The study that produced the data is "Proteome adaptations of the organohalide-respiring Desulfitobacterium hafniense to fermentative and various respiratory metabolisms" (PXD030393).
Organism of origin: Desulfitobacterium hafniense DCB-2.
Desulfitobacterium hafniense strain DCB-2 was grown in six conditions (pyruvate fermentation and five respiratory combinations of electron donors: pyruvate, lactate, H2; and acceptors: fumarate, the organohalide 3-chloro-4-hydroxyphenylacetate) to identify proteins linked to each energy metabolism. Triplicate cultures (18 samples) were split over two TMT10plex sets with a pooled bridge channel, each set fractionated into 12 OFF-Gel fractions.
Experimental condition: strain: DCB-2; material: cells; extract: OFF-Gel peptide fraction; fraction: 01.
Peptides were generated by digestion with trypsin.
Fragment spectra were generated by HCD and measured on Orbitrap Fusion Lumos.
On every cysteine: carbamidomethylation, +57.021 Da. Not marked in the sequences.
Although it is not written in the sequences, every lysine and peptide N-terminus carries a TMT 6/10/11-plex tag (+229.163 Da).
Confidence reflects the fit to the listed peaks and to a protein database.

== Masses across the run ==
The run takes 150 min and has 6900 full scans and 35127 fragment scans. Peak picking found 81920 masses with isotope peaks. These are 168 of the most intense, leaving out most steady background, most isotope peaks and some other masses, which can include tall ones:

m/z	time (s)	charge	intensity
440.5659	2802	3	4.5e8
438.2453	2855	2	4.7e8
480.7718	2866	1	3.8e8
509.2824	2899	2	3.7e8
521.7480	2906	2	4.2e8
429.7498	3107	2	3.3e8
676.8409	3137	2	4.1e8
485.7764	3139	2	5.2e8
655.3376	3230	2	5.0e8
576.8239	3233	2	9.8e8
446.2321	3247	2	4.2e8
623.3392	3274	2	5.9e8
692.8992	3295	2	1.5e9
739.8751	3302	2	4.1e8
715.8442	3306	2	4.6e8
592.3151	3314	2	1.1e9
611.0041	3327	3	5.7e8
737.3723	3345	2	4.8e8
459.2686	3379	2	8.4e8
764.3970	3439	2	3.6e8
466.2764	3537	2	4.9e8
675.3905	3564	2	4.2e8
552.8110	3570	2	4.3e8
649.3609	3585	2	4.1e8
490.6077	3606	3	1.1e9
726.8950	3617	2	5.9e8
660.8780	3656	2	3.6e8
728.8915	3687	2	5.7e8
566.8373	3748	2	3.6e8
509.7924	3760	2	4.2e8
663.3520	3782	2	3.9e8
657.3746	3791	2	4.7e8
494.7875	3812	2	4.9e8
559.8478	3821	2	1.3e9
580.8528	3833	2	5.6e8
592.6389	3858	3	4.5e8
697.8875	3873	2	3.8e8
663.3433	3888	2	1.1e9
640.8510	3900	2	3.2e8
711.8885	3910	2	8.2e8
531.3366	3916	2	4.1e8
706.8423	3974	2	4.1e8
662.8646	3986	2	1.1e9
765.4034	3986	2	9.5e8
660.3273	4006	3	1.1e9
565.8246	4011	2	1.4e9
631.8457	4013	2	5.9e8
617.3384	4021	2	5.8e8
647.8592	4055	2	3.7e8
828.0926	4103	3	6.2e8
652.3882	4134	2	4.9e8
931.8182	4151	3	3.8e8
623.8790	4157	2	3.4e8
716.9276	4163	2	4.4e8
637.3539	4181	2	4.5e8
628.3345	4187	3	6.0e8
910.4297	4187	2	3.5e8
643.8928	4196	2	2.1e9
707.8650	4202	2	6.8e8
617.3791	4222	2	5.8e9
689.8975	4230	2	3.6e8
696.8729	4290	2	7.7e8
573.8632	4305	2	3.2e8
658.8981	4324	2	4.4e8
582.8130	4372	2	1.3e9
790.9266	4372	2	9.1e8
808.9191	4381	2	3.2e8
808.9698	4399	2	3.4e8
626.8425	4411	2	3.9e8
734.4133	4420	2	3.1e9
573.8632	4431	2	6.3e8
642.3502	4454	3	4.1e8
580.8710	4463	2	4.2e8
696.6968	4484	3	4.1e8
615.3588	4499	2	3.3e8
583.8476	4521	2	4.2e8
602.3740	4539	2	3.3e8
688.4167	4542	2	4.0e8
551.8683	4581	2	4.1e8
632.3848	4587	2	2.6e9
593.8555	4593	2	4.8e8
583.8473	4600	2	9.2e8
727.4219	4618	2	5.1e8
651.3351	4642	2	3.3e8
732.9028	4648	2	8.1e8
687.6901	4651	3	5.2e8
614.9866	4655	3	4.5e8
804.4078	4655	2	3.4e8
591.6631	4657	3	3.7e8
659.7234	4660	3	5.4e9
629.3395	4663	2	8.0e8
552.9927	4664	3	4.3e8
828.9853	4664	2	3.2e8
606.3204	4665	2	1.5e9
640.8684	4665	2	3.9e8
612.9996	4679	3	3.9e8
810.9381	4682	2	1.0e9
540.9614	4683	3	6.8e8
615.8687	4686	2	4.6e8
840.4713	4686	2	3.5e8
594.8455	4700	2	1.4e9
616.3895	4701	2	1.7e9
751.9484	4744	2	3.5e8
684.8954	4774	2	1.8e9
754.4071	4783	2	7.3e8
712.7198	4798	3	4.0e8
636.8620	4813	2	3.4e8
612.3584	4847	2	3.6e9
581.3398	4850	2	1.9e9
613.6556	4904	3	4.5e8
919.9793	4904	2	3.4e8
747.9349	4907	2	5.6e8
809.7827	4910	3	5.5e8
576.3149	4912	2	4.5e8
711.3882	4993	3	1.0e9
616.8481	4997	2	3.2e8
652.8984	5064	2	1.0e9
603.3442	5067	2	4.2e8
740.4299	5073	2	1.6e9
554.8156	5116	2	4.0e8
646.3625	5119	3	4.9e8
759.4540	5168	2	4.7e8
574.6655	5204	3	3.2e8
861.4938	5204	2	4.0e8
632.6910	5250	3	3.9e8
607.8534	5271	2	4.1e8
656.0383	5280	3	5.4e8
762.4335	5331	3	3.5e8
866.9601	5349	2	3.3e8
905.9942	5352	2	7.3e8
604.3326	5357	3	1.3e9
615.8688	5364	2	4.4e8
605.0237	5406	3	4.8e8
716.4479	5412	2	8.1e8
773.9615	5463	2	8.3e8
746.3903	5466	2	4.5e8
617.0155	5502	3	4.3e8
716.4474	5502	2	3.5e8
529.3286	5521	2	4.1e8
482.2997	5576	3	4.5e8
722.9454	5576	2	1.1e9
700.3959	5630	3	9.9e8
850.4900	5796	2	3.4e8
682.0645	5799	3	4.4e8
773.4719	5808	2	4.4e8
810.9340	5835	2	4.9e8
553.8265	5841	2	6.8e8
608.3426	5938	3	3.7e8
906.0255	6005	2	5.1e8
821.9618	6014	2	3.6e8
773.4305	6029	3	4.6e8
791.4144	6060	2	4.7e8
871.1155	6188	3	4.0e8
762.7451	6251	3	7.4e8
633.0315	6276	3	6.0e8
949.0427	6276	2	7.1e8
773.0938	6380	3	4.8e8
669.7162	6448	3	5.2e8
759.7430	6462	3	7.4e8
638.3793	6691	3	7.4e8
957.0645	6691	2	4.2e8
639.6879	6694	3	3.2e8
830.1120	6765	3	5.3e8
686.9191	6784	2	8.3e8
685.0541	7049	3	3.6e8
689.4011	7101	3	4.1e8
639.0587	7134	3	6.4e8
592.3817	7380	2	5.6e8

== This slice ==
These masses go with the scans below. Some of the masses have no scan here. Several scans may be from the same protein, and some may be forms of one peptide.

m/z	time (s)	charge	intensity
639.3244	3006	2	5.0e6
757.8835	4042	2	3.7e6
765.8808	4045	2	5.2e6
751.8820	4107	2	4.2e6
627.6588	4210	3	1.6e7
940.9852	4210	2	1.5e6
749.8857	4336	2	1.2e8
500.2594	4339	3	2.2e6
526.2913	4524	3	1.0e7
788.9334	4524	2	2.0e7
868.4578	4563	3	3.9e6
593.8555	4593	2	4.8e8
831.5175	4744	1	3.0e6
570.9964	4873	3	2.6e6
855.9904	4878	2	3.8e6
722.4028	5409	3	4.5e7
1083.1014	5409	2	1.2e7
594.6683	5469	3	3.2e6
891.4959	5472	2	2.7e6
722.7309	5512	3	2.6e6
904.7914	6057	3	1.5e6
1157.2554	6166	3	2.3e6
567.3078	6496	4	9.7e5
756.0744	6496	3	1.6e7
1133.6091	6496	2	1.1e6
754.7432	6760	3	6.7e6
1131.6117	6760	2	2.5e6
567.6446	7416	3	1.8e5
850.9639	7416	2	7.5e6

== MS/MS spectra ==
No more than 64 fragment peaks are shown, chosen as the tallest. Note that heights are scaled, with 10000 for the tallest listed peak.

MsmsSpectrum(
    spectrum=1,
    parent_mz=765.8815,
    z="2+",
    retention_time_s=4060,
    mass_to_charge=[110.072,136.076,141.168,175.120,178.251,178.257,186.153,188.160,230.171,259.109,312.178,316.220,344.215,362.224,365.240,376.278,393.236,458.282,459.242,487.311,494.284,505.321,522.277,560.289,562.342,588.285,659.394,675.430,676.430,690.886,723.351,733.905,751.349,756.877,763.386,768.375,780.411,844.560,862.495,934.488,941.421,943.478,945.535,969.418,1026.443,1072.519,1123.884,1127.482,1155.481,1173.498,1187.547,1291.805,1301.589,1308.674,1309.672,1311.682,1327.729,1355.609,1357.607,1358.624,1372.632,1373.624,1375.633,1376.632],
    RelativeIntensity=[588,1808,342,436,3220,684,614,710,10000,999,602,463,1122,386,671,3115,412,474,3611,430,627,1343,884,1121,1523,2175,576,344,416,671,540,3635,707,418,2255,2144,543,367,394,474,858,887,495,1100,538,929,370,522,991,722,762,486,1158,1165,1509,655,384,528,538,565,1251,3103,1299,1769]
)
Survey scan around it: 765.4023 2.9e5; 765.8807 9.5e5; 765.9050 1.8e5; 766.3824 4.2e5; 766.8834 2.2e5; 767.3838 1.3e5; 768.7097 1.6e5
Ranked matches:
* NDEYW[Dioxidation]GEK: highly likely, 90%
Source protein: 4-phytase (Dhaf_0453, B8G1Z7)
What each peak is: imm. Y 136.08; whole tag 230.17; a1 316.22; b1 344.22; y1 376.28; b2 459.24; y2-H2O 487.31; y2 505.32; a3 560.29; y3 562.34; b3 588.29; a4 723.35; b4 751.35; prec-H2O^2 756.88; y4-NH3 763.39; y4 780.41; a5 941.42; y5 943.48; b5 969.42; b6 1026.44; y6 1072.52; a7 1127.48; b7 1155.48; y7 1187.55

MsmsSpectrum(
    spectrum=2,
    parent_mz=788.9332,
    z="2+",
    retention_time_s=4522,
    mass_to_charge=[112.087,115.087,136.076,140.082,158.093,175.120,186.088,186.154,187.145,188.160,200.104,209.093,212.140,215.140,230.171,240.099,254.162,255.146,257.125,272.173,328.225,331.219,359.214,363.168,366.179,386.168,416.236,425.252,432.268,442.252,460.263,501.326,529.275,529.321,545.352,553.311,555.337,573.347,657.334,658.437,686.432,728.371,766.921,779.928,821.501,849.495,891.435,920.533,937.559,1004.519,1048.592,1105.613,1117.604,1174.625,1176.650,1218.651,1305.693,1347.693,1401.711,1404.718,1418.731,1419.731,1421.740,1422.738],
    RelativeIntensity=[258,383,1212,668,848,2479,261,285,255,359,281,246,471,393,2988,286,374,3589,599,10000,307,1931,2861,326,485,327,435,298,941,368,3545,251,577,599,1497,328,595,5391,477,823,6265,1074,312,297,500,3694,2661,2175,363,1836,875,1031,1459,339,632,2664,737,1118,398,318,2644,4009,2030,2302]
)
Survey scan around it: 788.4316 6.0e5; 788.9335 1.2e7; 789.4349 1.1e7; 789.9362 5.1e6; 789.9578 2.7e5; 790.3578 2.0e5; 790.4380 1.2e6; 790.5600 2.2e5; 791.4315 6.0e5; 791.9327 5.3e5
Ranked matches:
* ETLIYAQGAEPR: almost certain, 99%
Source protein: 4-phytase (Dhaf_0453, B8G1Z7)
What each peak is: imm. R-NH3 112.09; imm. Y 136.08; y1-NH3 158.09; y1 175.12; internal-QG 186.09; internal-TL-CO 187.15; internal-AQ 200.10; internal-TL 215.14; whole tag 230.17; y2-H2O 254.16; y2-NH3 255.15; internal-AQG 257.13; y2 272.17; internal-TLI 328.23; a1 331.22; b1 359.21; internal-YAQ 363.17; internal-QGAE 386.17; a2 432.27; b2-H2O 442.25; b2 460.26; y5 529.28; a3 545.35; b3-H2O 555.34; b3 573.35; y6 657.33; a4 658.44; b4 686.43; y7 728.37; prec-H2O^2 779.93; a5 821.50; b5 849.50; y8 891.44; b6 920.53; y9 1004.52; b7 1048.59; b8 1105.61; y10 1117.60; b9 1176.65; y11 1218.65; b10 1305.69

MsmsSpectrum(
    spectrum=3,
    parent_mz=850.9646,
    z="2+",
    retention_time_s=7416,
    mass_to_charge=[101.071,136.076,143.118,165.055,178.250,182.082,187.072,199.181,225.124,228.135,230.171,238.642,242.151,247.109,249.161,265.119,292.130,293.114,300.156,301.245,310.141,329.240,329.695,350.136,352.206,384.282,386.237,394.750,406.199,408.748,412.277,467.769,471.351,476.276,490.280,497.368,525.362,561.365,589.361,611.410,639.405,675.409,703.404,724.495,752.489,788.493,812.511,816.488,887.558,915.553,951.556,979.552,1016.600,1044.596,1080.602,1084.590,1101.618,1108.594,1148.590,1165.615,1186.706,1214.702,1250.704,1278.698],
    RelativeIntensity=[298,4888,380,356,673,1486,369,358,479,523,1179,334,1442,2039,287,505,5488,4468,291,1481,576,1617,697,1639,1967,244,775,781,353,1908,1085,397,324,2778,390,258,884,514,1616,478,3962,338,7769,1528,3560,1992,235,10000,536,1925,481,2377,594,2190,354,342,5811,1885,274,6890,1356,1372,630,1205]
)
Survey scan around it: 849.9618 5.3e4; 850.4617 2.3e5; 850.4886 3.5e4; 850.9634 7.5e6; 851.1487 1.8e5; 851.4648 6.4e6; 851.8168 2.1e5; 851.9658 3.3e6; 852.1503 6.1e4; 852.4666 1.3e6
Ranked matches:
* VM[Oxidation]INIYEGLLQY: almost certain, 99%
Source protein: 4-phytase (Dhaf_0453, B8G1Z7)
What each peak is: imm. Q 101.07; imm. Y 136.08; y1 182.08; internal-EG 187.07; internal-IN 228.14; whole tag 230.17; internal-LQ 242.15; y2-H2O 292.13; y2-NH3 293.11; internal-EGL 300.16; a1 301.25; y2 310.14; b1 329.24; internal-YEG 350.14; y3-NH3 406.20; b2-CH4SO 412.28; b2 476.28; b3-CH4SO 525.36; a3 561.37; b3 589.36; b4-CH4SO 639.41; a4 675.41; b4 703.40; b5-CH4SO 752.49; a5 788.49; b5 816.49; b6-CH4SO 915.55; a6 951.56; b6 979.55; b7-CH4SO 1044.60; a7 1080.60; b8-CH4SO 1101.62; b7 1108.59; b8-NH3 1148.59; b8 1165.62; b9-CH4SO 1214.70; a9 1250.70; b9 1278.70

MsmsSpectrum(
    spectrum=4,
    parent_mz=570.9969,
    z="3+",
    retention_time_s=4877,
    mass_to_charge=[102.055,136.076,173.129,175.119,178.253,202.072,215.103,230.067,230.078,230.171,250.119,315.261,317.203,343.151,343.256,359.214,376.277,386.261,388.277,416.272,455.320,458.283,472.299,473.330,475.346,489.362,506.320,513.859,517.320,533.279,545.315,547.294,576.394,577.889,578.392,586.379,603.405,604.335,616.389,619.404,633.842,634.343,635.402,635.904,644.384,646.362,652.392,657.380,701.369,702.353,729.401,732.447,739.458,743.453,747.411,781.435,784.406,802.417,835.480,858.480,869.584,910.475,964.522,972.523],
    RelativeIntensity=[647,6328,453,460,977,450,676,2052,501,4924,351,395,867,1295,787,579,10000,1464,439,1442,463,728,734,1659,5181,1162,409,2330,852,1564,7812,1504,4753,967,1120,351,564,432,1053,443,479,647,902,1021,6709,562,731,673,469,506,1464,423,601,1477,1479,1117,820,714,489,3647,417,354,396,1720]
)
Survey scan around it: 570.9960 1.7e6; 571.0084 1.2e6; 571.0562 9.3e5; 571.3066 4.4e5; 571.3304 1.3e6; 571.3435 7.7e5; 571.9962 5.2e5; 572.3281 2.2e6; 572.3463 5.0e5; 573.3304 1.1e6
Ranked matches:
* SVEVVDNYTVK: almost certain, 99%
Source protein: 4-phytase (Dhaf_0453, B8G1Z7)
What each peak is: imm. E 102.06; imm. Y 136.08; internal-VD 215.10; internal-DN 230.08; whole tag 230.17; b1 317.20; y1 376.28; a2 388.28; b2 416.27; y2 475.35; a3 517.32; b3 545.32; y3 576.39; a4 616.39; b4 644.38; y4 739.46; b5 743.45; b6 858.48; b7 972.52

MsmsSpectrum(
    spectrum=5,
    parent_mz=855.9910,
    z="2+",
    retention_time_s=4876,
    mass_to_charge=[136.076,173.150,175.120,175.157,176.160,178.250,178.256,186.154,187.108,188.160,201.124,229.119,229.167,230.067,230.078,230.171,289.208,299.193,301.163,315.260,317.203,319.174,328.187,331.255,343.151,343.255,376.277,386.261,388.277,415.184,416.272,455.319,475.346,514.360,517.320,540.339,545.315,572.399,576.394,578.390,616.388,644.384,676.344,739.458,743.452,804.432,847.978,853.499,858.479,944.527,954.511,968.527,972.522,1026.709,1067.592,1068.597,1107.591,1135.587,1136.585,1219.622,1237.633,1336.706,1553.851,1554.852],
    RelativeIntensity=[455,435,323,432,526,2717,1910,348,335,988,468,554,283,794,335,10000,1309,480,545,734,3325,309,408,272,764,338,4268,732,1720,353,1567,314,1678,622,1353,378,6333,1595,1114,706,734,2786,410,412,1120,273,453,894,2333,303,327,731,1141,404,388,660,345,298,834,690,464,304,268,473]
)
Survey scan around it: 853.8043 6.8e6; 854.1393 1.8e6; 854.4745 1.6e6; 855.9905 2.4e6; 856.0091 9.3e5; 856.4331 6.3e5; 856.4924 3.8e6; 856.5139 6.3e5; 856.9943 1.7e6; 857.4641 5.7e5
The same neutral mass as scan 4, in a different charge state and at about the same time. Shared peaks include that scan's b4, b5, b6, b7, y1, y2, y3 and y4.
Ranked matches:
* SVEVVDNYTVK: almost certain, 99%
Source protein: 4-phytase (Dhaf_0453, B8G1Z7)
What each peak is: imm. Y 136.08; internal-TV 201.12; internal-VE 229.12; internal-DN 230.08; whole tag 230.17; a1 289.21; b1 317.20; internal-VEV 328.19; y1 376.28; a2 388.28; b2 416.27; y2 475.35; a3 517.32; b3 545.32; y3 576.39; a4 616.39; b4 644.38; y4 739.46; b5 743.45; y5 853.50; b6 858.48; a7 944.53; b7-H2O 954.51; y6 968.53; b7 972.52; y7 1067.59; a8 1107.59; b8 1135.59

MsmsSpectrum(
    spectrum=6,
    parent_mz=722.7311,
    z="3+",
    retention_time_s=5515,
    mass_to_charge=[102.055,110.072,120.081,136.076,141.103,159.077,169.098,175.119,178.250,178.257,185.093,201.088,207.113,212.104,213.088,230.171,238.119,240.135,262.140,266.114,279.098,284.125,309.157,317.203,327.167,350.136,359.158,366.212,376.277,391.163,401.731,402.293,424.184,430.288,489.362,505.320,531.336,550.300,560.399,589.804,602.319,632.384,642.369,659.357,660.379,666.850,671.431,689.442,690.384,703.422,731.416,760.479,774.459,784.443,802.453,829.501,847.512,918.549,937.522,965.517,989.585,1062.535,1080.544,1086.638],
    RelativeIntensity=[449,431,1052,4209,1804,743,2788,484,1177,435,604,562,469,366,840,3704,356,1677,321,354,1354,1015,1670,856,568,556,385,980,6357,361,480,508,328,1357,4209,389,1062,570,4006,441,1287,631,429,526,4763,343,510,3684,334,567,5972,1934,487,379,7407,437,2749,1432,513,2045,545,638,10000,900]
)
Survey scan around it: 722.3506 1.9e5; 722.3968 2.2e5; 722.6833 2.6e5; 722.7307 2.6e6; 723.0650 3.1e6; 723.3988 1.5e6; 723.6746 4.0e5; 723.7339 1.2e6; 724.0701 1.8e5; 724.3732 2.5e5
Ranked matches:
* SITQ[Deamidated]AAYDPAASAEALK: almost certain, 99%
Source protein: 4-phytase (Dhaf_0453, B8G1Z7)
What each peak is: imm. E 102.06; imm. Y 136.08; internal-PA-CO 141.10; internal-AS 159.08; internal-PA 169.10; internal-DP-CO 185.09; internal-Q[Deamidated]A 201.09; internal-DP 213.09; whole tag 230.17; internal-PAA 240.14; internal-YD 279.10; internal-DPA 284.13; b1 317.20; internal-PAAS 327.17; internal-AYD 350.14; internal-ASAE 359.16; y1 376.28; a2 402.29; b2 430.29; y2 489.36; b3 531.34; y3 560.40; a4 632.38; b4-H2O 642.37; b4 660.38; y4-H2O 671.43; y4 689.44; a5 703.42; b5 731.42; y5 760.48; a6 774.46; b6-H2O 784.44; b6 802.45; y6-H2O 829.50; y6 847.51; y7 918.55; a7 937.52; b7 965.52; y8 989.59; b8-H2O 1062.54; b8 1080.54; y9 1086.64

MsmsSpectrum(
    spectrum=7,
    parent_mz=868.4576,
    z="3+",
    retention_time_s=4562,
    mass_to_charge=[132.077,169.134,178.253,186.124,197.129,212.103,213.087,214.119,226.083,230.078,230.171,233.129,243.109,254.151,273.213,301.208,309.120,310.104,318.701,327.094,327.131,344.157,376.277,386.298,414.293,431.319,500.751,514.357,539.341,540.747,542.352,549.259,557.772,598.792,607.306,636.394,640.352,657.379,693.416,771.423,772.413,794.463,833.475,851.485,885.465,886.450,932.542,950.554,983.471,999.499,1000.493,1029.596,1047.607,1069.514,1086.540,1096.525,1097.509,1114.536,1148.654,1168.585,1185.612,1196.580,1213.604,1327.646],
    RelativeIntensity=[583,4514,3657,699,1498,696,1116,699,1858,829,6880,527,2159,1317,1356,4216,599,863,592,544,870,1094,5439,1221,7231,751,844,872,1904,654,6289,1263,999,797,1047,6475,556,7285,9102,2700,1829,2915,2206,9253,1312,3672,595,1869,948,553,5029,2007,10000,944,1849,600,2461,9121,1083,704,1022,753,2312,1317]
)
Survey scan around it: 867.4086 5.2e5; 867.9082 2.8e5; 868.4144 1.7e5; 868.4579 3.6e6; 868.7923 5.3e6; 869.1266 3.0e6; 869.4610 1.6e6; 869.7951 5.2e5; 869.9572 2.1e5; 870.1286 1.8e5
Ranked matches:
* ALQDNN[Deamidated]NNVNQTPVGTGPYK: about even, 50%
* ALQDNNN[Deamidated]NVNQTPVGTGPYK: less likely, 35%
* ALQDN[Deamidated]NNNVNQTPVGTGPYK: less likely, 15%
Source protein: 4-phytase (Dhaf_0453, B8G1Z7)
What each peak is (top candidate): internal-PV-CO 169.13; internal-NV-CO 186.12; internal-PV 197.13; internal-NV 214.12; internal-DN 230.08; whole tag 230.17; internal-NQ 243.11; internal-PVG 254.15; a1 273.21; b1 301.21; y3^2 318.70; internal-NQT 344.16; y1 376.28; a2 386.30; b2 414.29; a3 514.36; y2 539.34; b3 542.35; y3 636.39; b4-NH3 640.35; b4 657.38; y4 693.42; b5 771.42; y5 794.46; y6-H2O 833.48; y6 851.49; b6 886.45; y7-H2O 932.54; y7 950.55; b7-NH3 983.47; b7 1000.49; y8-H2O 1029.60; y8 1047.61; y18-H2O^2 1086.54; b8-H2O 1096.53; b8-NH3 1097.51; b8 1114.54; y9 1148.65; a9 1185.61; b9-NH3 1196.58; b9 1213.60; b10 1327.65

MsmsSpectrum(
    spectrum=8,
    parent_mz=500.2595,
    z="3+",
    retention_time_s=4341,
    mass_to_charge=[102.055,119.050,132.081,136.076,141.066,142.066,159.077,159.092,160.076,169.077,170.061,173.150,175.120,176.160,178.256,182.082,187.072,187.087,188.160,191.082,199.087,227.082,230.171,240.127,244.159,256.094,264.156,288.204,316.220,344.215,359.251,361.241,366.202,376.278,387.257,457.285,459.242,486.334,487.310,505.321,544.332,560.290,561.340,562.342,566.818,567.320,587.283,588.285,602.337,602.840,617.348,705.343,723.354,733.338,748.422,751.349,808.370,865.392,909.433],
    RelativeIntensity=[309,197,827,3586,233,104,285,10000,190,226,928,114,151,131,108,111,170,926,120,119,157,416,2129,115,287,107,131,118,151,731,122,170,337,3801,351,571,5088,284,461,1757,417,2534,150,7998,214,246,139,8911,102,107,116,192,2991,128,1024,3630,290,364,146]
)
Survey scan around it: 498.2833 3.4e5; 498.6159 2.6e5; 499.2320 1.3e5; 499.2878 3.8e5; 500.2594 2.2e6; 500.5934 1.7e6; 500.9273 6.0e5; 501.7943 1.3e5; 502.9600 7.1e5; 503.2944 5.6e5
Compared with scan 1, the neutral mass is about 31.99 Da lighter. The peaks in common include that scan's b1, b2, b3, b4, y1, y2 and y3. Moved by the same mass: scan 1's y4 to 748.42.
Ranked matches:
* NDEYWGEK: almost certain, 99%
Source protein: 4-phytase (Dhaf_0453, B8G1Z7)
What each peak is: imm. E 102.06; imm. Y 136.08; internal-GE-CO 159.08; imm. W 159.09; internal-GE 187.07; whole tag 230.17; y2-H2O^2 244.16; a1 316.22; b1 344.22; y1-NH3 359.25; y4-NH3^2 366.20; y1 376.28; b2 459.24; y2-H2O 487.31; y2 505.32; y3-H2O 544.33; a3 560.29; y3 562.34; b3 588.29; a4 723.35; b4-H2O 733.34; y4 748.42; b4 751.35

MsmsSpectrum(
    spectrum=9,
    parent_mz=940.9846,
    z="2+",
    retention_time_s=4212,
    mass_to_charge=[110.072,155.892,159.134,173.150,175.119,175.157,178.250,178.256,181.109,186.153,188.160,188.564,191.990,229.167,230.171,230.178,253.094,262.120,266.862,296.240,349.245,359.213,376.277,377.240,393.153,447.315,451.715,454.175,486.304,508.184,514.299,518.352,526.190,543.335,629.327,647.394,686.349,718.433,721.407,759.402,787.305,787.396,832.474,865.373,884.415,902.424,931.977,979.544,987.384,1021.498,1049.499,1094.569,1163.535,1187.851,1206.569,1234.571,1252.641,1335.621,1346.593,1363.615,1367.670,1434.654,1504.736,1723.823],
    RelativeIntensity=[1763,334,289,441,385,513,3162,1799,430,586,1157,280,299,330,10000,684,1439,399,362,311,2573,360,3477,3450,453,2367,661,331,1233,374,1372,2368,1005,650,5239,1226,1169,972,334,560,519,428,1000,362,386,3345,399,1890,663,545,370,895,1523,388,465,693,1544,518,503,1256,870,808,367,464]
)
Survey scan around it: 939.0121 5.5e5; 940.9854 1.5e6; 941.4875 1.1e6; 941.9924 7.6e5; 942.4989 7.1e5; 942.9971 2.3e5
Ranked matches:
* FHDGTDFNAEAAK: almost certain, 99%
Source protein: 4-phytase (Dhaf_0453, B8G1Z7)
What each peak is: imm. H 110.07; whole tag 230.17; internal-HD 253.09; internal-FN 262.12; a1 349.25; y1 376.28; b1 377.24; y2 447.32; b6^2 451.72; a2 486.30; b2 514.30; y3 518.35; b3 629.33; y4 647.39; b4 686.35; y5 718.43; a5 759.40; b5 787.40; y6 832.47; b6-H2O 884.42; b6 902.42; prec-H2O^2 931.98; y7 979.54; a7 1021.50; b7 1049.50; y8 1094.57; b8 1163.54; b9 1234.57; y10 1252.64; a10 1335.62; b10-NH3 1346.59; b10 1363.62; y11 1367.67; b11 1434.65; y12 1504.74

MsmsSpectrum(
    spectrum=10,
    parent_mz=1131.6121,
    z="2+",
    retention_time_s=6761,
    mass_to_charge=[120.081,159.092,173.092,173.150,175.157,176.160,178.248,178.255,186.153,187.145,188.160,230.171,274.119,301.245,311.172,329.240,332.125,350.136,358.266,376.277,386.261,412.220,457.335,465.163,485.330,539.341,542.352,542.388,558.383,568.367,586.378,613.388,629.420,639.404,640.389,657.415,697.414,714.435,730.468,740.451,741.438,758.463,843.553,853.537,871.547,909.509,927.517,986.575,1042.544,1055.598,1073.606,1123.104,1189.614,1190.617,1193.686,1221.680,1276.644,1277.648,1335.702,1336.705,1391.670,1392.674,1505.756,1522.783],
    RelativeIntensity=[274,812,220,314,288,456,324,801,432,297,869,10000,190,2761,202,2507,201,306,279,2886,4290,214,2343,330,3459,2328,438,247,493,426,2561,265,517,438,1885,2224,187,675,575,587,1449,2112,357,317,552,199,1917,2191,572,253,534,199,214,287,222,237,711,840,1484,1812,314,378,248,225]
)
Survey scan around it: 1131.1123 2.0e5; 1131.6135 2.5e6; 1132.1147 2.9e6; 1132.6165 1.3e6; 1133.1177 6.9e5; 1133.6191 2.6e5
Ranked matches:
* VGVTATIDSFDWTTYK: almost certain, 99%
Source protein: 4-phytase (Dhaf_0453, B8G1Z7)
What each peak is: imm. F 120.08; imm. W 159.09; internal-TA 173.09; whole tag 230.17; a1 301.25; b1 329.24; internal-DSF-H2O 332.13; internal-DSF 350.14; a2 358.27; y1 376.28; b2 386.26; a3 457.34; internal-DSFD 465.16; b3 485.33; y2 539.34; a4 558.38; b4-H2O 568.37; b4 586.38; a5 629.42; b5-H2O 639.40; y3 640.39; b5 657.42; a6 730.47; b6-H2O 740.45; y4 741.44; b6 758.46; a7 843.55; b7-H2O 853.54; b7 871.55; y5-H2O 909.51; y5 927.52; b8 986.58; y6 1042.54; b9-H2O 1055.60; b9 1073.61; prec-NH3^2 1123.10; y7 1189.61; y7+i 1190.62; y8 1276.64; y8+i 1277.65; b11 1335.70; b11+i 1336.71; y9 1391.67; y9+i 1392.67

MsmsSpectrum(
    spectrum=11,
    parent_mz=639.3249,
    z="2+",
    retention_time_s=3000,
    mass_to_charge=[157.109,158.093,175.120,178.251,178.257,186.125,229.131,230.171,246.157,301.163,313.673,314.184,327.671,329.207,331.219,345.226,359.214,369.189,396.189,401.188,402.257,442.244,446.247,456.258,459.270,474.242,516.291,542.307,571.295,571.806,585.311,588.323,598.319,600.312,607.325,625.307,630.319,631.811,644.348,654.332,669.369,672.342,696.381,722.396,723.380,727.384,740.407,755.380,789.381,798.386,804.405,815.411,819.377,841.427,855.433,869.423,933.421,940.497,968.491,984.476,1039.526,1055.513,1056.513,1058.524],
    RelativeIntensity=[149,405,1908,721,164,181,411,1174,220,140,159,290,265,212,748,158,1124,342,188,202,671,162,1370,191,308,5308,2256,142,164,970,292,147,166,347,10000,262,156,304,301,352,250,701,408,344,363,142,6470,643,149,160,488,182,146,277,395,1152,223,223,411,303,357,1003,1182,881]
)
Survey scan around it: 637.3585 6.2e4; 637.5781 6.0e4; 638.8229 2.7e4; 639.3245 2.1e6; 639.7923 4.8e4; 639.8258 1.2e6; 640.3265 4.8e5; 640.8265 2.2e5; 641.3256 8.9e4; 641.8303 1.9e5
Ranked matches:
* EDPTM[Oxidation]NVAR: almost certain, 99%
Source protein: 4-phytase (Dhaf_0453, B8G1Z7)
What each peak is: y1-H2O 157.11; y1-NH3 158.09; y1 175.12; y2-NH3 229.13; whole tag 230.17; y2 246.16; a1 331.22; y3 345.23; b1 359.21; y4-NH3 442.24; a2 446.25; y4 459.27; b2 474.24; y5-CH4SO 542.31; b3 571.30; prec-CH4SO^2 607.33; prec-H2O^2 630.32; a4 644.35; b4-H2O 654.33; b4 672.34; y7-CH4SO 740.41; b5-CH4SO 755.38; y7 804.41; b5 819.38; y8-CH4SO 855.43; b6-CH4SO 869.42; b6 933.42; b7-CH4SO 968.49; b8-CH4SO 1039.53

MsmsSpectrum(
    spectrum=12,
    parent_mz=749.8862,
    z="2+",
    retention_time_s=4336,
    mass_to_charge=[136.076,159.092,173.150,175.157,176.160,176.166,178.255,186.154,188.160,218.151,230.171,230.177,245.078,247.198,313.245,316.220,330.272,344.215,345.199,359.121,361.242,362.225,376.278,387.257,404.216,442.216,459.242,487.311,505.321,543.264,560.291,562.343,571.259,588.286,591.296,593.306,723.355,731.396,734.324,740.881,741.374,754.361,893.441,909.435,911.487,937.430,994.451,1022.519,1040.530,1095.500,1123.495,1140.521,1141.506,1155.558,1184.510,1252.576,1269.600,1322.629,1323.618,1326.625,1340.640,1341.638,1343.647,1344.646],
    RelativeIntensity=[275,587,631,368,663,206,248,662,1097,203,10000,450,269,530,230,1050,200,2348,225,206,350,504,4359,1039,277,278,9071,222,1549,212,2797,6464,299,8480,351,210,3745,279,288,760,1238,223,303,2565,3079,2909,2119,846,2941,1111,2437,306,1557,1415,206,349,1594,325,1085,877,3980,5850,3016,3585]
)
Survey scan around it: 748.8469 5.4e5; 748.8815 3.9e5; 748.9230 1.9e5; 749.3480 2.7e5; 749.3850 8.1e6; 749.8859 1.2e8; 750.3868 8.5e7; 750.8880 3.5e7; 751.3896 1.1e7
Same neutral mass as scan 8, in a different charge state and at about the same time. Shared peaks include that scan's b1, b2, b3, y1, y2 and y3.
Ranked matches:
* NDEYWGEK: almost certain, 99%
Source protein: 4-phytase (Dhaf_0453, B8G1Z7)
What each peak is: imm. Y 136.08; imm. W 159.09; whole tag 230.17; internal-DE 245.08; a1 316.22; b1 344.22; y1 376.28; b2-NH3 442.22; b2 459.24; y2-H2O 487.31; y2 505.32; a3 560.29; y3 562.34; b3-NH3 571.26; b3 588.29; y4-NH3 731.40; b4-NH3 734.32; prec-H2O^2 740.88; prec-NH3^2 741.37; a5 909.44; y5 911.49; b5 937.43; b6 994.45; y6-H2O 1022.52; y6 1040.53; a7 1095.50; b7 1123.50; y7 1155.56

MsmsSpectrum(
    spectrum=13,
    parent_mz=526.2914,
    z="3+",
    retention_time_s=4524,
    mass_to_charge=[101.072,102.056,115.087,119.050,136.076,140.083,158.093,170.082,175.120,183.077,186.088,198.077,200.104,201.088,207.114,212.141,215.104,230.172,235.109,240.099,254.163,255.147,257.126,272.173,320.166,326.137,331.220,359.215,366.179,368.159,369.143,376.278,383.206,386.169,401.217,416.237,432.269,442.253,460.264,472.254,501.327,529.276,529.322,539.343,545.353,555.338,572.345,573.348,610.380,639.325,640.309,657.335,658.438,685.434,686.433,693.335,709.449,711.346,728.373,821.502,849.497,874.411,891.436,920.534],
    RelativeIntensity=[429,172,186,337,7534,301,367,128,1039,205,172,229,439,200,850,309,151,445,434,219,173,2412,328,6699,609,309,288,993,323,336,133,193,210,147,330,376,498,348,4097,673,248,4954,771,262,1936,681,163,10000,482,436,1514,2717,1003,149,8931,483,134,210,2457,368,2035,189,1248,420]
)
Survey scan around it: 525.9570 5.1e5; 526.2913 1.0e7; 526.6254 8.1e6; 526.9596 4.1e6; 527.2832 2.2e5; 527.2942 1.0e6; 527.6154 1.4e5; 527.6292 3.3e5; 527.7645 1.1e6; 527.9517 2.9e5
Same neutral mass as scan 2, in a different charge state and at about the same time. The peaks in common include that scan's b5, b6, y1, y2, y5, y6, y7 and y8.
Ranked matches:
* ETLIYAQGAEPR: almost certain, 99%
Source protein: 4-phytase (Dhaf_0453, B8G1Z7)
What each peak is: imm. Q 101.07; imm. E 102.06; imm. Y 136.08; y1-NH3 158.09; y1 175.12; internal-AE-H2O 183.08; internal-QG 186.09; internal-AQ 200.10; internal-AE 201.09; internal-YA-CO 207.11; whole tag 230.17; internal-YA 235.11; y2-H2O 254.16; y2-NH3 255.15; internal-AQG 257.13; y2 272.17; y6-H2O^2 320.17; a1 331.22; b1 359.22; y3-H2O 383.21; internal-QGAE 386.17; y3 401.22; a2 432.27; b2-H2O 442.25; b2 460.26; y4 472.25; y5 529.28; a3 545.35; b3-H2O 555.34; b3 573.35; y6-H2O 639.33; y6-NH3 640.31; y6 657.34; a4 658.44; b4 686.43; y7-NH3 711.35; y7 728.37; a5 821.50; b5 849.50; y8-NH3 874.41; y8 891.44; b6 920.53

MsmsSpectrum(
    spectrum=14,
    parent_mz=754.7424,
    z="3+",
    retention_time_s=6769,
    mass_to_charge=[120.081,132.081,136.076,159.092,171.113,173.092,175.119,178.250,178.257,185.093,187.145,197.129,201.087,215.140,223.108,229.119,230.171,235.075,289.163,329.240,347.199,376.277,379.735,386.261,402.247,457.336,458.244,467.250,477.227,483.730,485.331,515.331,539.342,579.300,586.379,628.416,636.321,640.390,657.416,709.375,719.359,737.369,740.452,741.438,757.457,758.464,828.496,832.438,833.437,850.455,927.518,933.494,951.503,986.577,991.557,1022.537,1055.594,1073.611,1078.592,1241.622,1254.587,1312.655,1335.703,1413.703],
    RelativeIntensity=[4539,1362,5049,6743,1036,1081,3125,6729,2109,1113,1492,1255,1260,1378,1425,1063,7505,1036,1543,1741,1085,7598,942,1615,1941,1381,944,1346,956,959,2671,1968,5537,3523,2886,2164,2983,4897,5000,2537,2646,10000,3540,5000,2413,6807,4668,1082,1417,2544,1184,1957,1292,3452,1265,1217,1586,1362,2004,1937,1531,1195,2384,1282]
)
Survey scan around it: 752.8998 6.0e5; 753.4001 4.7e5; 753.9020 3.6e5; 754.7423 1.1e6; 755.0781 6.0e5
The same neutral mass as scan 10, in a different charge state and at about the same time. Recurring here: that scan's b8, b9, b11, y1, y2, y3, y4 and y5.
Ranked matches:
* VGVTATIDSFDWTTYK: almost certain, 99%
Source protein: 4-phytase (Dhaf_0453, B8G1Z7)
What each peak is: imm. F 120.08; imm. Y 136.08; imm. W 159.09; internal-TA 173.09; internal-TI-CO 187.15; internal-TI-H2O 197.13; internal-TI 215.14; internal-ID 229.12; whole tag 230.17; b1 329.24; y1 376.28; b2 386.26; a3 457.34; b3 485.33; y2 539.34; b4 586.38; y3 640.39; b5 657.42; b6-H2O 740.45; y4 741.44; b6 758.46; y5 927.52; b8 986.58; b9-H2O 1055.59; b9 1073.61; b11 1335.70

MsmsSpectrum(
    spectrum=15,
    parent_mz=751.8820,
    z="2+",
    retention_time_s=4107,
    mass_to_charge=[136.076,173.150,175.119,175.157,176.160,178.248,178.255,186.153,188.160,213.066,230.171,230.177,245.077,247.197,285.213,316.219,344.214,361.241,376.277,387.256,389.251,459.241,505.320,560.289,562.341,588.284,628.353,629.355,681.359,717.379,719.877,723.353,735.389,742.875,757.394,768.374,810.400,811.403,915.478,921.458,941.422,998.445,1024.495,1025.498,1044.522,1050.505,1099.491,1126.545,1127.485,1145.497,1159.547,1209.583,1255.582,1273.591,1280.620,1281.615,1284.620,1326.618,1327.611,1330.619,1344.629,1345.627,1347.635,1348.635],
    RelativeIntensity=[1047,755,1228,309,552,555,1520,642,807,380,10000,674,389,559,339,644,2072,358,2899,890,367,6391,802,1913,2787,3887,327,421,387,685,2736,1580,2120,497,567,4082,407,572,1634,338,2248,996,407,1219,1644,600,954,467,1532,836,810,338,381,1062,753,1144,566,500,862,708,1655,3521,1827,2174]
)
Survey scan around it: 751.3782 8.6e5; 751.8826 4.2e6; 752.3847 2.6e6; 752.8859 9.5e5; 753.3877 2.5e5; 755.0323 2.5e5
Compared with scan 12, the neutral mass is about 3.99 Da heavier. Recurring here: that scan's b1, b2, b3, y1, y2 and y3. Moved by the same mass: that scan's b5 to 941.42, b6 to 998.45, b7 to 1127.49, y5 to 915.48, y6 to 1044.52.
Ranked matches:
* NDEYW[Trp->Kynurenin]GEK: highly likely, 90%
Source protein: 4-phytase (Dhaf_0453, B8G1Z7)
What each peak is: imm. Y 136.08; whole tag 230.17; a1 316.22; b1 344.21; y1 376.28; b2 459.24; y2 505.32; a3 560.29; y3 562.34; b3 588.28; y4-NH3 735.39; prec-H2O^2 742.88; y5 915.48; b5 941.42; b6 998.45; y6 1044.52; a7 1099.49; b7 1127.49; y7 1159.55

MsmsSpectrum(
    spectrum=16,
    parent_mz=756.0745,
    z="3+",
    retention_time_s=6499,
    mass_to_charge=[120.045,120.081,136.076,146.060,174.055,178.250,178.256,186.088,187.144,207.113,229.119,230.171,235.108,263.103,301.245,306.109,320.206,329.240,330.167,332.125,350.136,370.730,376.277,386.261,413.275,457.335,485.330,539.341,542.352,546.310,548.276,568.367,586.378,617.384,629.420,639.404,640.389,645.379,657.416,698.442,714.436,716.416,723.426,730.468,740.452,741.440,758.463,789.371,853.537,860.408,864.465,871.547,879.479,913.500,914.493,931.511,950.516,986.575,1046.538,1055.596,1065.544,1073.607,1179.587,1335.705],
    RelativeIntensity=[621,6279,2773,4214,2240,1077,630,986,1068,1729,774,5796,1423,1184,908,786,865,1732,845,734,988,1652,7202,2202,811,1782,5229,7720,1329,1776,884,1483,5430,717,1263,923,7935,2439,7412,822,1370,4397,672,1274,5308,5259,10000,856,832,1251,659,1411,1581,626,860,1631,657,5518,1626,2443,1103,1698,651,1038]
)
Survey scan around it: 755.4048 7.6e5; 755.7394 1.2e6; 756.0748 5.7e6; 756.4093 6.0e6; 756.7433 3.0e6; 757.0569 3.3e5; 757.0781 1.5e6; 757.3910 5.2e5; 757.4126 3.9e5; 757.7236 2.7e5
Compared with scan 10, the neutral mass is about 3.99 Da heavier. Recurring here: that scan's b7, b8, b9, b11, y1, y2, y3 and y4. Shifted by that mass: that scan's y5 to 931.51, y6 to 1046.54.
Ranked matches:
* VGVTATIDSFDW[Trp->Kynurenin]TTYK: highly likely, 90%
Source protein: 4-phytase (Dhaf_0453, B8G1Z7)
What each peak is: imm. F 120.08; imm. Y 136.08; internal-SF-CO 207.11; internal-ID 229.12; whole tag 230.17; internal-SF 235.11; internal-FD 263.10; a1 301.25; internal-DW[Trp->Kynurenin] 306.11; b1 329.24; internal-TID 330.17; internal-DSF-H2O 332.13; internal-DSF 350.14; y1 376.28; b2 386.26; a3 457.34; b3 485.33; y2 539.34; b4-H2O 568.37; b4 586.38; a5 629.42; b5-H2O 639.40; y3 640.39; b5 657.42; y4-H2O 723.43; a6 730.47; b6-H2O 740.45; y4 741.44; b6 758.46; b7-H2O 853.54; b7 871.55; y5-H2O 913.50; y5-NH3 914.49; y5 931.51; b8 986.58; y6 1046.54; b9-H2O 1055.60; b9 1073.61; b11 1335.71

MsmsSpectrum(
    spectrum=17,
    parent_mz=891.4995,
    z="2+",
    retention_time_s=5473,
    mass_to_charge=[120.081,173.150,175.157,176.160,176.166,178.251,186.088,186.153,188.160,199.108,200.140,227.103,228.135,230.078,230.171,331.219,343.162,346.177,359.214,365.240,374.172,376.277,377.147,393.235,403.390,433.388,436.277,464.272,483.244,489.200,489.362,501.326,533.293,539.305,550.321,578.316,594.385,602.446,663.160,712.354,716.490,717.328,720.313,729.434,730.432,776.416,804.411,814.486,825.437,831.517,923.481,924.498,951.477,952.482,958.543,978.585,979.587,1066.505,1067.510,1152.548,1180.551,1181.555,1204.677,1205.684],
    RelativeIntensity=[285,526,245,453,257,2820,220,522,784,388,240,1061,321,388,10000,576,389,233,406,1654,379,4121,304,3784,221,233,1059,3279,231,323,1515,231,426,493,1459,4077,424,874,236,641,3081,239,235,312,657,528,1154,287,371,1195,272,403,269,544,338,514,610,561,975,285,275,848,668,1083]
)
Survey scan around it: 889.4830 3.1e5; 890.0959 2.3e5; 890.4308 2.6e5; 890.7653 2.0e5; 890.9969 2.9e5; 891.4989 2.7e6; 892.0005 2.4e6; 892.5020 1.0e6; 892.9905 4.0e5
Ranked matches:
* YANPEFN[Deamidated]NLIK: almost certain, 99%
Source protein: 4-phytase (Dhaf_0453, B8G1Z7)
What each peak is: imm. F 120.08; internal-AN 186.09; internal-PE-CO 199.11; internal-NL-CO 200.14; internal-PE 227.10; internal-NL 228.14; internal-N[Deamidated]N 230.08; whole tag 230.17; internal-N[Deamidated]NL 343.16; a1 365.24; internal-PEF 374.17; y1 376.28; internal-FN[Deamidated]N 377.15; b1 393.24; a2 436.28; b2 464.27; internal-PEFN[Deamidated] 489.20; y2 489.36; a3 550.32; b3 578.32; y3 602.45; y4 716.49; a5 776.42; b5 804.41; y5-NH3 814.49; y5 831.52; a6 923.48; b6 951.48; y6 978.59; y6+i 979.59; b7 1066.51; b8 1180.55; y8 1204.68

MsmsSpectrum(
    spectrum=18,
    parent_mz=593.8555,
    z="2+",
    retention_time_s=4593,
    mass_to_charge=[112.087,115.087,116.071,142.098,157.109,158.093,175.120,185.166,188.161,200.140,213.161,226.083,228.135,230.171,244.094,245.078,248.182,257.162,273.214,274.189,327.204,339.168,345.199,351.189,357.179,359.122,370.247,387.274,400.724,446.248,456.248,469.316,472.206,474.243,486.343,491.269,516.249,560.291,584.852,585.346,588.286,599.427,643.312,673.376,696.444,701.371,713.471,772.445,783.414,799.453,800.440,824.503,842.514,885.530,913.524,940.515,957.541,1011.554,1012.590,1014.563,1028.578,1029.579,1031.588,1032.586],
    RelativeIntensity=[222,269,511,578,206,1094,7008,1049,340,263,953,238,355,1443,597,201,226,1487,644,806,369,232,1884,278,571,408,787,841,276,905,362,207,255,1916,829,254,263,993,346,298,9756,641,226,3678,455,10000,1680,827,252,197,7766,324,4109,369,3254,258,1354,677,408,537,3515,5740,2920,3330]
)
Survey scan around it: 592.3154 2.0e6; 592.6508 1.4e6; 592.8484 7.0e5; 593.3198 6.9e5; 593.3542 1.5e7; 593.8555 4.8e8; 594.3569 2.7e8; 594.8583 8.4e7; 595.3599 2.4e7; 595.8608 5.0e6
Ranked matches:
* DENIVLVR: almost certain, 99%
Source protein: 4-phytase (Dhaf_0453, B8G1Z7)
What each peak is: imm. R-NH3 112.09; y1-H2O 157.11; y1-NH3 158.09; y1 175.12; internal-IV-CO 185.17; internal-NI-CO 200.14; internal-IV 213.16; internal-EN-H2O 226.08; internal-NI 228.14; whole tag 230.17; internal-EN 244.09; y2-NH3 257.16; y2 274.19; internal-NIV 327.20; internal-ENI-H2O 339.17; b1 345.20; internal-ENI 357.18; y3-NH3 370.25; y3 387.27; a2 446.25; internal-ENIV 456.25; y4-NH3 469.32; b2 474.24; y4 486.34; a3 560.29; prec-H2O^2 584.85; prec-NH3^2 585.35; b3 588.29; y5 599.43; a4 673.38; y6-NH3 696.44; b4 701.37; y6 713.47; a5 772.45; b5-NH3 783.41; b5 800.44; y7-H2O 824.50; y7 842.51; a6 885.53; b6 913.52; b7 1012.59

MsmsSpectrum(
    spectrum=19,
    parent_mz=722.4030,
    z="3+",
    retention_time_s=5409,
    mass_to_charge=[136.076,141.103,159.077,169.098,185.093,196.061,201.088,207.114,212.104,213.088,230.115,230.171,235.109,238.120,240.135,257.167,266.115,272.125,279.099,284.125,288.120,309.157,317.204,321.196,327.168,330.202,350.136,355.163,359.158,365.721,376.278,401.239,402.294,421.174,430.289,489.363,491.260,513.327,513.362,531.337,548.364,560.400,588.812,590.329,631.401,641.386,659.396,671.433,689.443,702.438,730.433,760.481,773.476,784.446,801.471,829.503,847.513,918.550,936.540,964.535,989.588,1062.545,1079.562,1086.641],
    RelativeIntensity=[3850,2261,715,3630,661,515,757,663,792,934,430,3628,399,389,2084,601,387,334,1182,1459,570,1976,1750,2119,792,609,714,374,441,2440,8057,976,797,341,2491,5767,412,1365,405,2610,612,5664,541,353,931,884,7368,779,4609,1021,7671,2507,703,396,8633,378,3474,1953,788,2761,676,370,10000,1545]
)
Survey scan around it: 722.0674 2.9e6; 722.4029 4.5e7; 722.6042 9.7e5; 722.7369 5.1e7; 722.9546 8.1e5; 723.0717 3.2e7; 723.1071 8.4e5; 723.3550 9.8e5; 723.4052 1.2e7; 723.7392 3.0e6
Against scan 6, the neutral mass is about 0.98 Da lighter. Shared peaks include scan 6's y2, y3, y4, y5, y6, y7, y8 and y9. Moved by the same mass: that scan's b4 to 659.40, b5 to 730.43, b6 to 801.47, b7 to 964.54, b8 to 1079.56.
Ranked matches:
* SITQAAYDPAASAEALK: almost certain, 99%
Source protein: 4-phytase (Dhaf_0453, B8G1Z7)
What each peak is: imm. Y 136.08; internal-PA-CO 141.10; internal-AS 159.08; internal-PA 169.10; internal-DP-CO 185.09; internal-AE 201.09; internal-AY-CO 207.11; internal-TQ-H2O 212.10; internal-DP 213.09; internal-TQ 230.12; whole tag 230.17; internal-AY 235.11; internal-PAA 240.14; internal-AEA 272.13; internal-YD 279.10; internal-DPA 284.13; internal-SAE 288.12; b1 317.20; internal-PAAS 327.17; internal-AYD 350.14; internal-DPAA 355.16; internal-ASAE 359.16; y1 376.28; a2 402.29; internal-AAYD 421.17; b2 430.29; y2 489.36; b3-H2O 513.33; b3 531.34; y3 560.40; a4 631.40; b4-H2O 641.39; b4 659.40; y4-H2O 671.43; y4 689.44; a5 702.44; b5 730.43; y5 760.48; a6 773.48; b6-NH3 784.45; b6 801.47; y6-H2O 829.50; y6 847.51; y7 918.55; a7 936.54; b7 964.54; y8 989.59; b8-NH3 1062.55; b8 1079.56; y9 1086.64

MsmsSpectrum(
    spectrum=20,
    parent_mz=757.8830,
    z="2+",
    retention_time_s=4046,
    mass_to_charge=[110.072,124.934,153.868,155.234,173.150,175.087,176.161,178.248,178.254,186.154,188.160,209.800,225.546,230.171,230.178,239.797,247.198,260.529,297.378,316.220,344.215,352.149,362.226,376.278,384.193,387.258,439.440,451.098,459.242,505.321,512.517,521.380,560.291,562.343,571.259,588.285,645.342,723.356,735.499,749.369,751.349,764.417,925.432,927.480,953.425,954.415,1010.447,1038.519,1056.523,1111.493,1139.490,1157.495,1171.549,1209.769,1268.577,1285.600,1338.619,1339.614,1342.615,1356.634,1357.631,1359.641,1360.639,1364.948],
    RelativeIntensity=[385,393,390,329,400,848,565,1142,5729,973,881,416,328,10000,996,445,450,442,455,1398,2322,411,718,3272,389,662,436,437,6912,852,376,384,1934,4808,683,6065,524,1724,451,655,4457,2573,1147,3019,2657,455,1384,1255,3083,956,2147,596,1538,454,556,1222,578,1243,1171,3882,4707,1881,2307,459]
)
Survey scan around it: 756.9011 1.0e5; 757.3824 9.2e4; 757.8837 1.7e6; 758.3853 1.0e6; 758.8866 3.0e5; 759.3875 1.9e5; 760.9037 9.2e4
Compared with scan 12, this peptide measures about 15.99 Da heavier. Shared peaks include scan 12's b1, b2, b3, y1, y2 and y3. Moved by the same mass: that scan's b5 to 953.43, b6 to 1010.45, b7 to 1139.49, y5 to 927.48, y6 to 1056.52.
Ranked matches:
* NDEYW[Oxidation]GEK: highly likely, 90%
Source protein: 4-phytase (Dhaf_0453, B8G1Z7)
What each peak is: whole tag 230.17; a1 316.22; b1 344.22; y1 376.28; b2 459.24; y2 505.32; a3 560.29; y3 562.34; b3-NH3 571.26; b3 588.29; a4 723.36; prec-NH3^2 749.37; b4 751.35; y4 764.42; a5 925.43; y5 927.48; b5 953.43; b6 1010.45; y6-H2O 1038.52; y6 1056.52; a7 1111.49; b7 1139.49; y7 1171.55

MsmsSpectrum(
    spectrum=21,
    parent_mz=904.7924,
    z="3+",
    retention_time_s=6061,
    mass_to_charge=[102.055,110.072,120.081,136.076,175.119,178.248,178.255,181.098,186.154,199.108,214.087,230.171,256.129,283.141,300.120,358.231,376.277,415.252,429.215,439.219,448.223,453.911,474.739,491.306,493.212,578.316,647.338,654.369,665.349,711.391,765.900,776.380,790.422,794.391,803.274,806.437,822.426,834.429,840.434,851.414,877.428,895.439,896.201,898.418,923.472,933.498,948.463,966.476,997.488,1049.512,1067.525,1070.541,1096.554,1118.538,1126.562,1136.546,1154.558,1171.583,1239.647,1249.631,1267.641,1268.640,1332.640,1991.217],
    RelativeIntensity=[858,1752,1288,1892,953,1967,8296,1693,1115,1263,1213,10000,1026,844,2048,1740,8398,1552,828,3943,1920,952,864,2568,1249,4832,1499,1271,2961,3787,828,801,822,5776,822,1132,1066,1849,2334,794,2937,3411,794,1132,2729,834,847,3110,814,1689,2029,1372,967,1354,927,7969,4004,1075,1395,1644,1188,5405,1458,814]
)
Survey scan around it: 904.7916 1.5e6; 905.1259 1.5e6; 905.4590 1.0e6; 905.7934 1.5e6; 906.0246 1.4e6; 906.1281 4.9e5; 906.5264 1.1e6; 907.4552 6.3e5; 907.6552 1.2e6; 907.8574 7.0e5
Ranked matches:
* QGYSETATSILP[Oxidation]TFMEGYDK: about even, 55%
* QGYSETATSILPTFM[Oxidation]EGYDK: about even, 40%
Source protein: 4-phytase (Dhaf_0453, B8G1Z7)
What each peak is (top candidate): imm. E 102.06; imm. F 120.08; imm. Y 136.08; whole tag 230.17; b1 358.23; y1 376.28; b2 415.25; y2 491.31; internal-P[Oxidation]TFM 493.21; b3 578.32; b4-H2O 647.34; y3 654.37; b4 665.35; y4 711.39; b5-H2O 776.38; b5 794.39; y5-H2O 822.43; y5 840.43; b6-H2O 877.43; b6 895.44; b7-H2O 948.46; b7 966.48; b8-H2O 1049.51; b8 1067.53; y7 1118.54; a9 1126.56; b9-H2O 1136.55; b9 1154.56; a10 1239.65; b10-H2O 1249.63; b10 1267.64; y9 1332.64

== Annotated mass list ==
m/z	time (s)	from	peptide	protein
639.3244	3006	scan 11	EDPTM[Oxidation]NVAR	4-phytase (B8G1Z7)
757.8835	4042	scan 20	NDEYW[Oxidation]GEK	4-phytase (B8G1Z7)
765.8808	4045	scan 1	NDEYW[Dioxidation]GEK	4-phytase (B8G1Z7)
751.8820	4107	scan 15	NDEYW[Trp->Kynurenin]GEK	4-phytase (B8G1Z7)
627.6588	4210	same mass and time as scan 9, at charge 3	FHDGTDFNAEAAK	4-phytase (B8G1Z7)
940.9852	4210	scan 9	FHDGTDFNAEAAK	4-phytase (B8G1Z7)
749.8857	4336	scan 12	NDEYWGEK	4-phytase (B8G1Z7)
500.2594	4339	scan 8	NDEYWGEK	4-phytase (B8G1Z7)
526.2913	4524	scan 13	ETLIYAQGAEPR	4-phytase (B8G1Z7)
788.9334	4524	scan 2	ETLIYAQGAEPR	4-phytase (B8G1Z7)
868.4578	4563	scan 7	ALQDNN[Deamidated]NNVNQTPVGTGPYK (site uncertain)	4-phytase (B8G1Z7)
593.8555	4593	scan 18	DENIVLVR	4-phytase (B8G1Z7)
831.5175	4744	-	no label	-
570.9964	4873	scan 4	SVEVVDNYTVK	4-phytase (B8G1Z7)
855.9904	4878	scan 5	SVEVVDNYTVK	4-phytase (B8G1Z7)
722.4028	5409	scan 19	SITQAAYDPAASAEALK	4-phytase (B8G1Z7)
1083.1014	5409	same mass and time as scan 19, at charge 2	SITQAAYDPAASAEALK	4-phytase (B8G1Z7)
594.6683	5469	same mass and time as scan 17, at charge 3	YANPEFN[Deamidated]NLIK	4-phytase (B8G1Z7)
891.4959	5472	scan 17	YANPEFN[Deamidated]NLIK	4-phytase (B8G1Z7)
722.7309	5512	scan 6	SITQ[Deamidated]AAYDPAASAEALK	4-phytase (B8G1Z7)
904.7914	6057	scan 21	QGYSETATSILP[Oxidation]TFMEGYDK (site uncertain)	4-phytase (B8G1Z7)
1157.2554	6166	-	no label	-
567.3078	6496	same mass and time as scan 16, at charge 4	VGVTATIDSFDW[Trp->Kynurenin]TTYK	4-phytase (B8G1Z7)
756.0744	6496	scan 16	VGVTATIDSFDW[Trp->Kynurenin]TTYK	4-phytase (B8G1Z7)
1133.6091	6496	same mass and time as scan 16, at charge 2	VGVTATIDSFDW[Trp->Kynurenin]TTYK	4-phytase (B8G1Z7)
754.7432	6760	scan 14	VGVTATIDSFDWTTYK	4-phytase (B8G1Z7)
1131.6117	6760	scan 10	VGVTATIDSFDWTTYK	4-phytase (B8G1Z7)
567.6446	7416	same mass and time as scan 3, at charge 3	VM[Oxidation]INIYEGLLQY	4-phytase (B8G1Z7)
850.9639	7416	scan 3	VM[Oxidation]INIYEGLLQY	4-phytase (B8G1Z7)

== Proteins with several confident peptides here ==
- Scans 1, 2, 3, 4, 5, 6, 7, 8, 9, 10, 11, 12, 13, 14, 15, 16, 17, 18, 19, 20 and 21: 12 peptides of 4-phytase (Dhaf_0453, B8G1Z7). These scans cover residues 45-56, 71-82, 116-128, 155-165, 192-211, 218-233, 324-360, 397-412 and 444-463 of its 526 residues.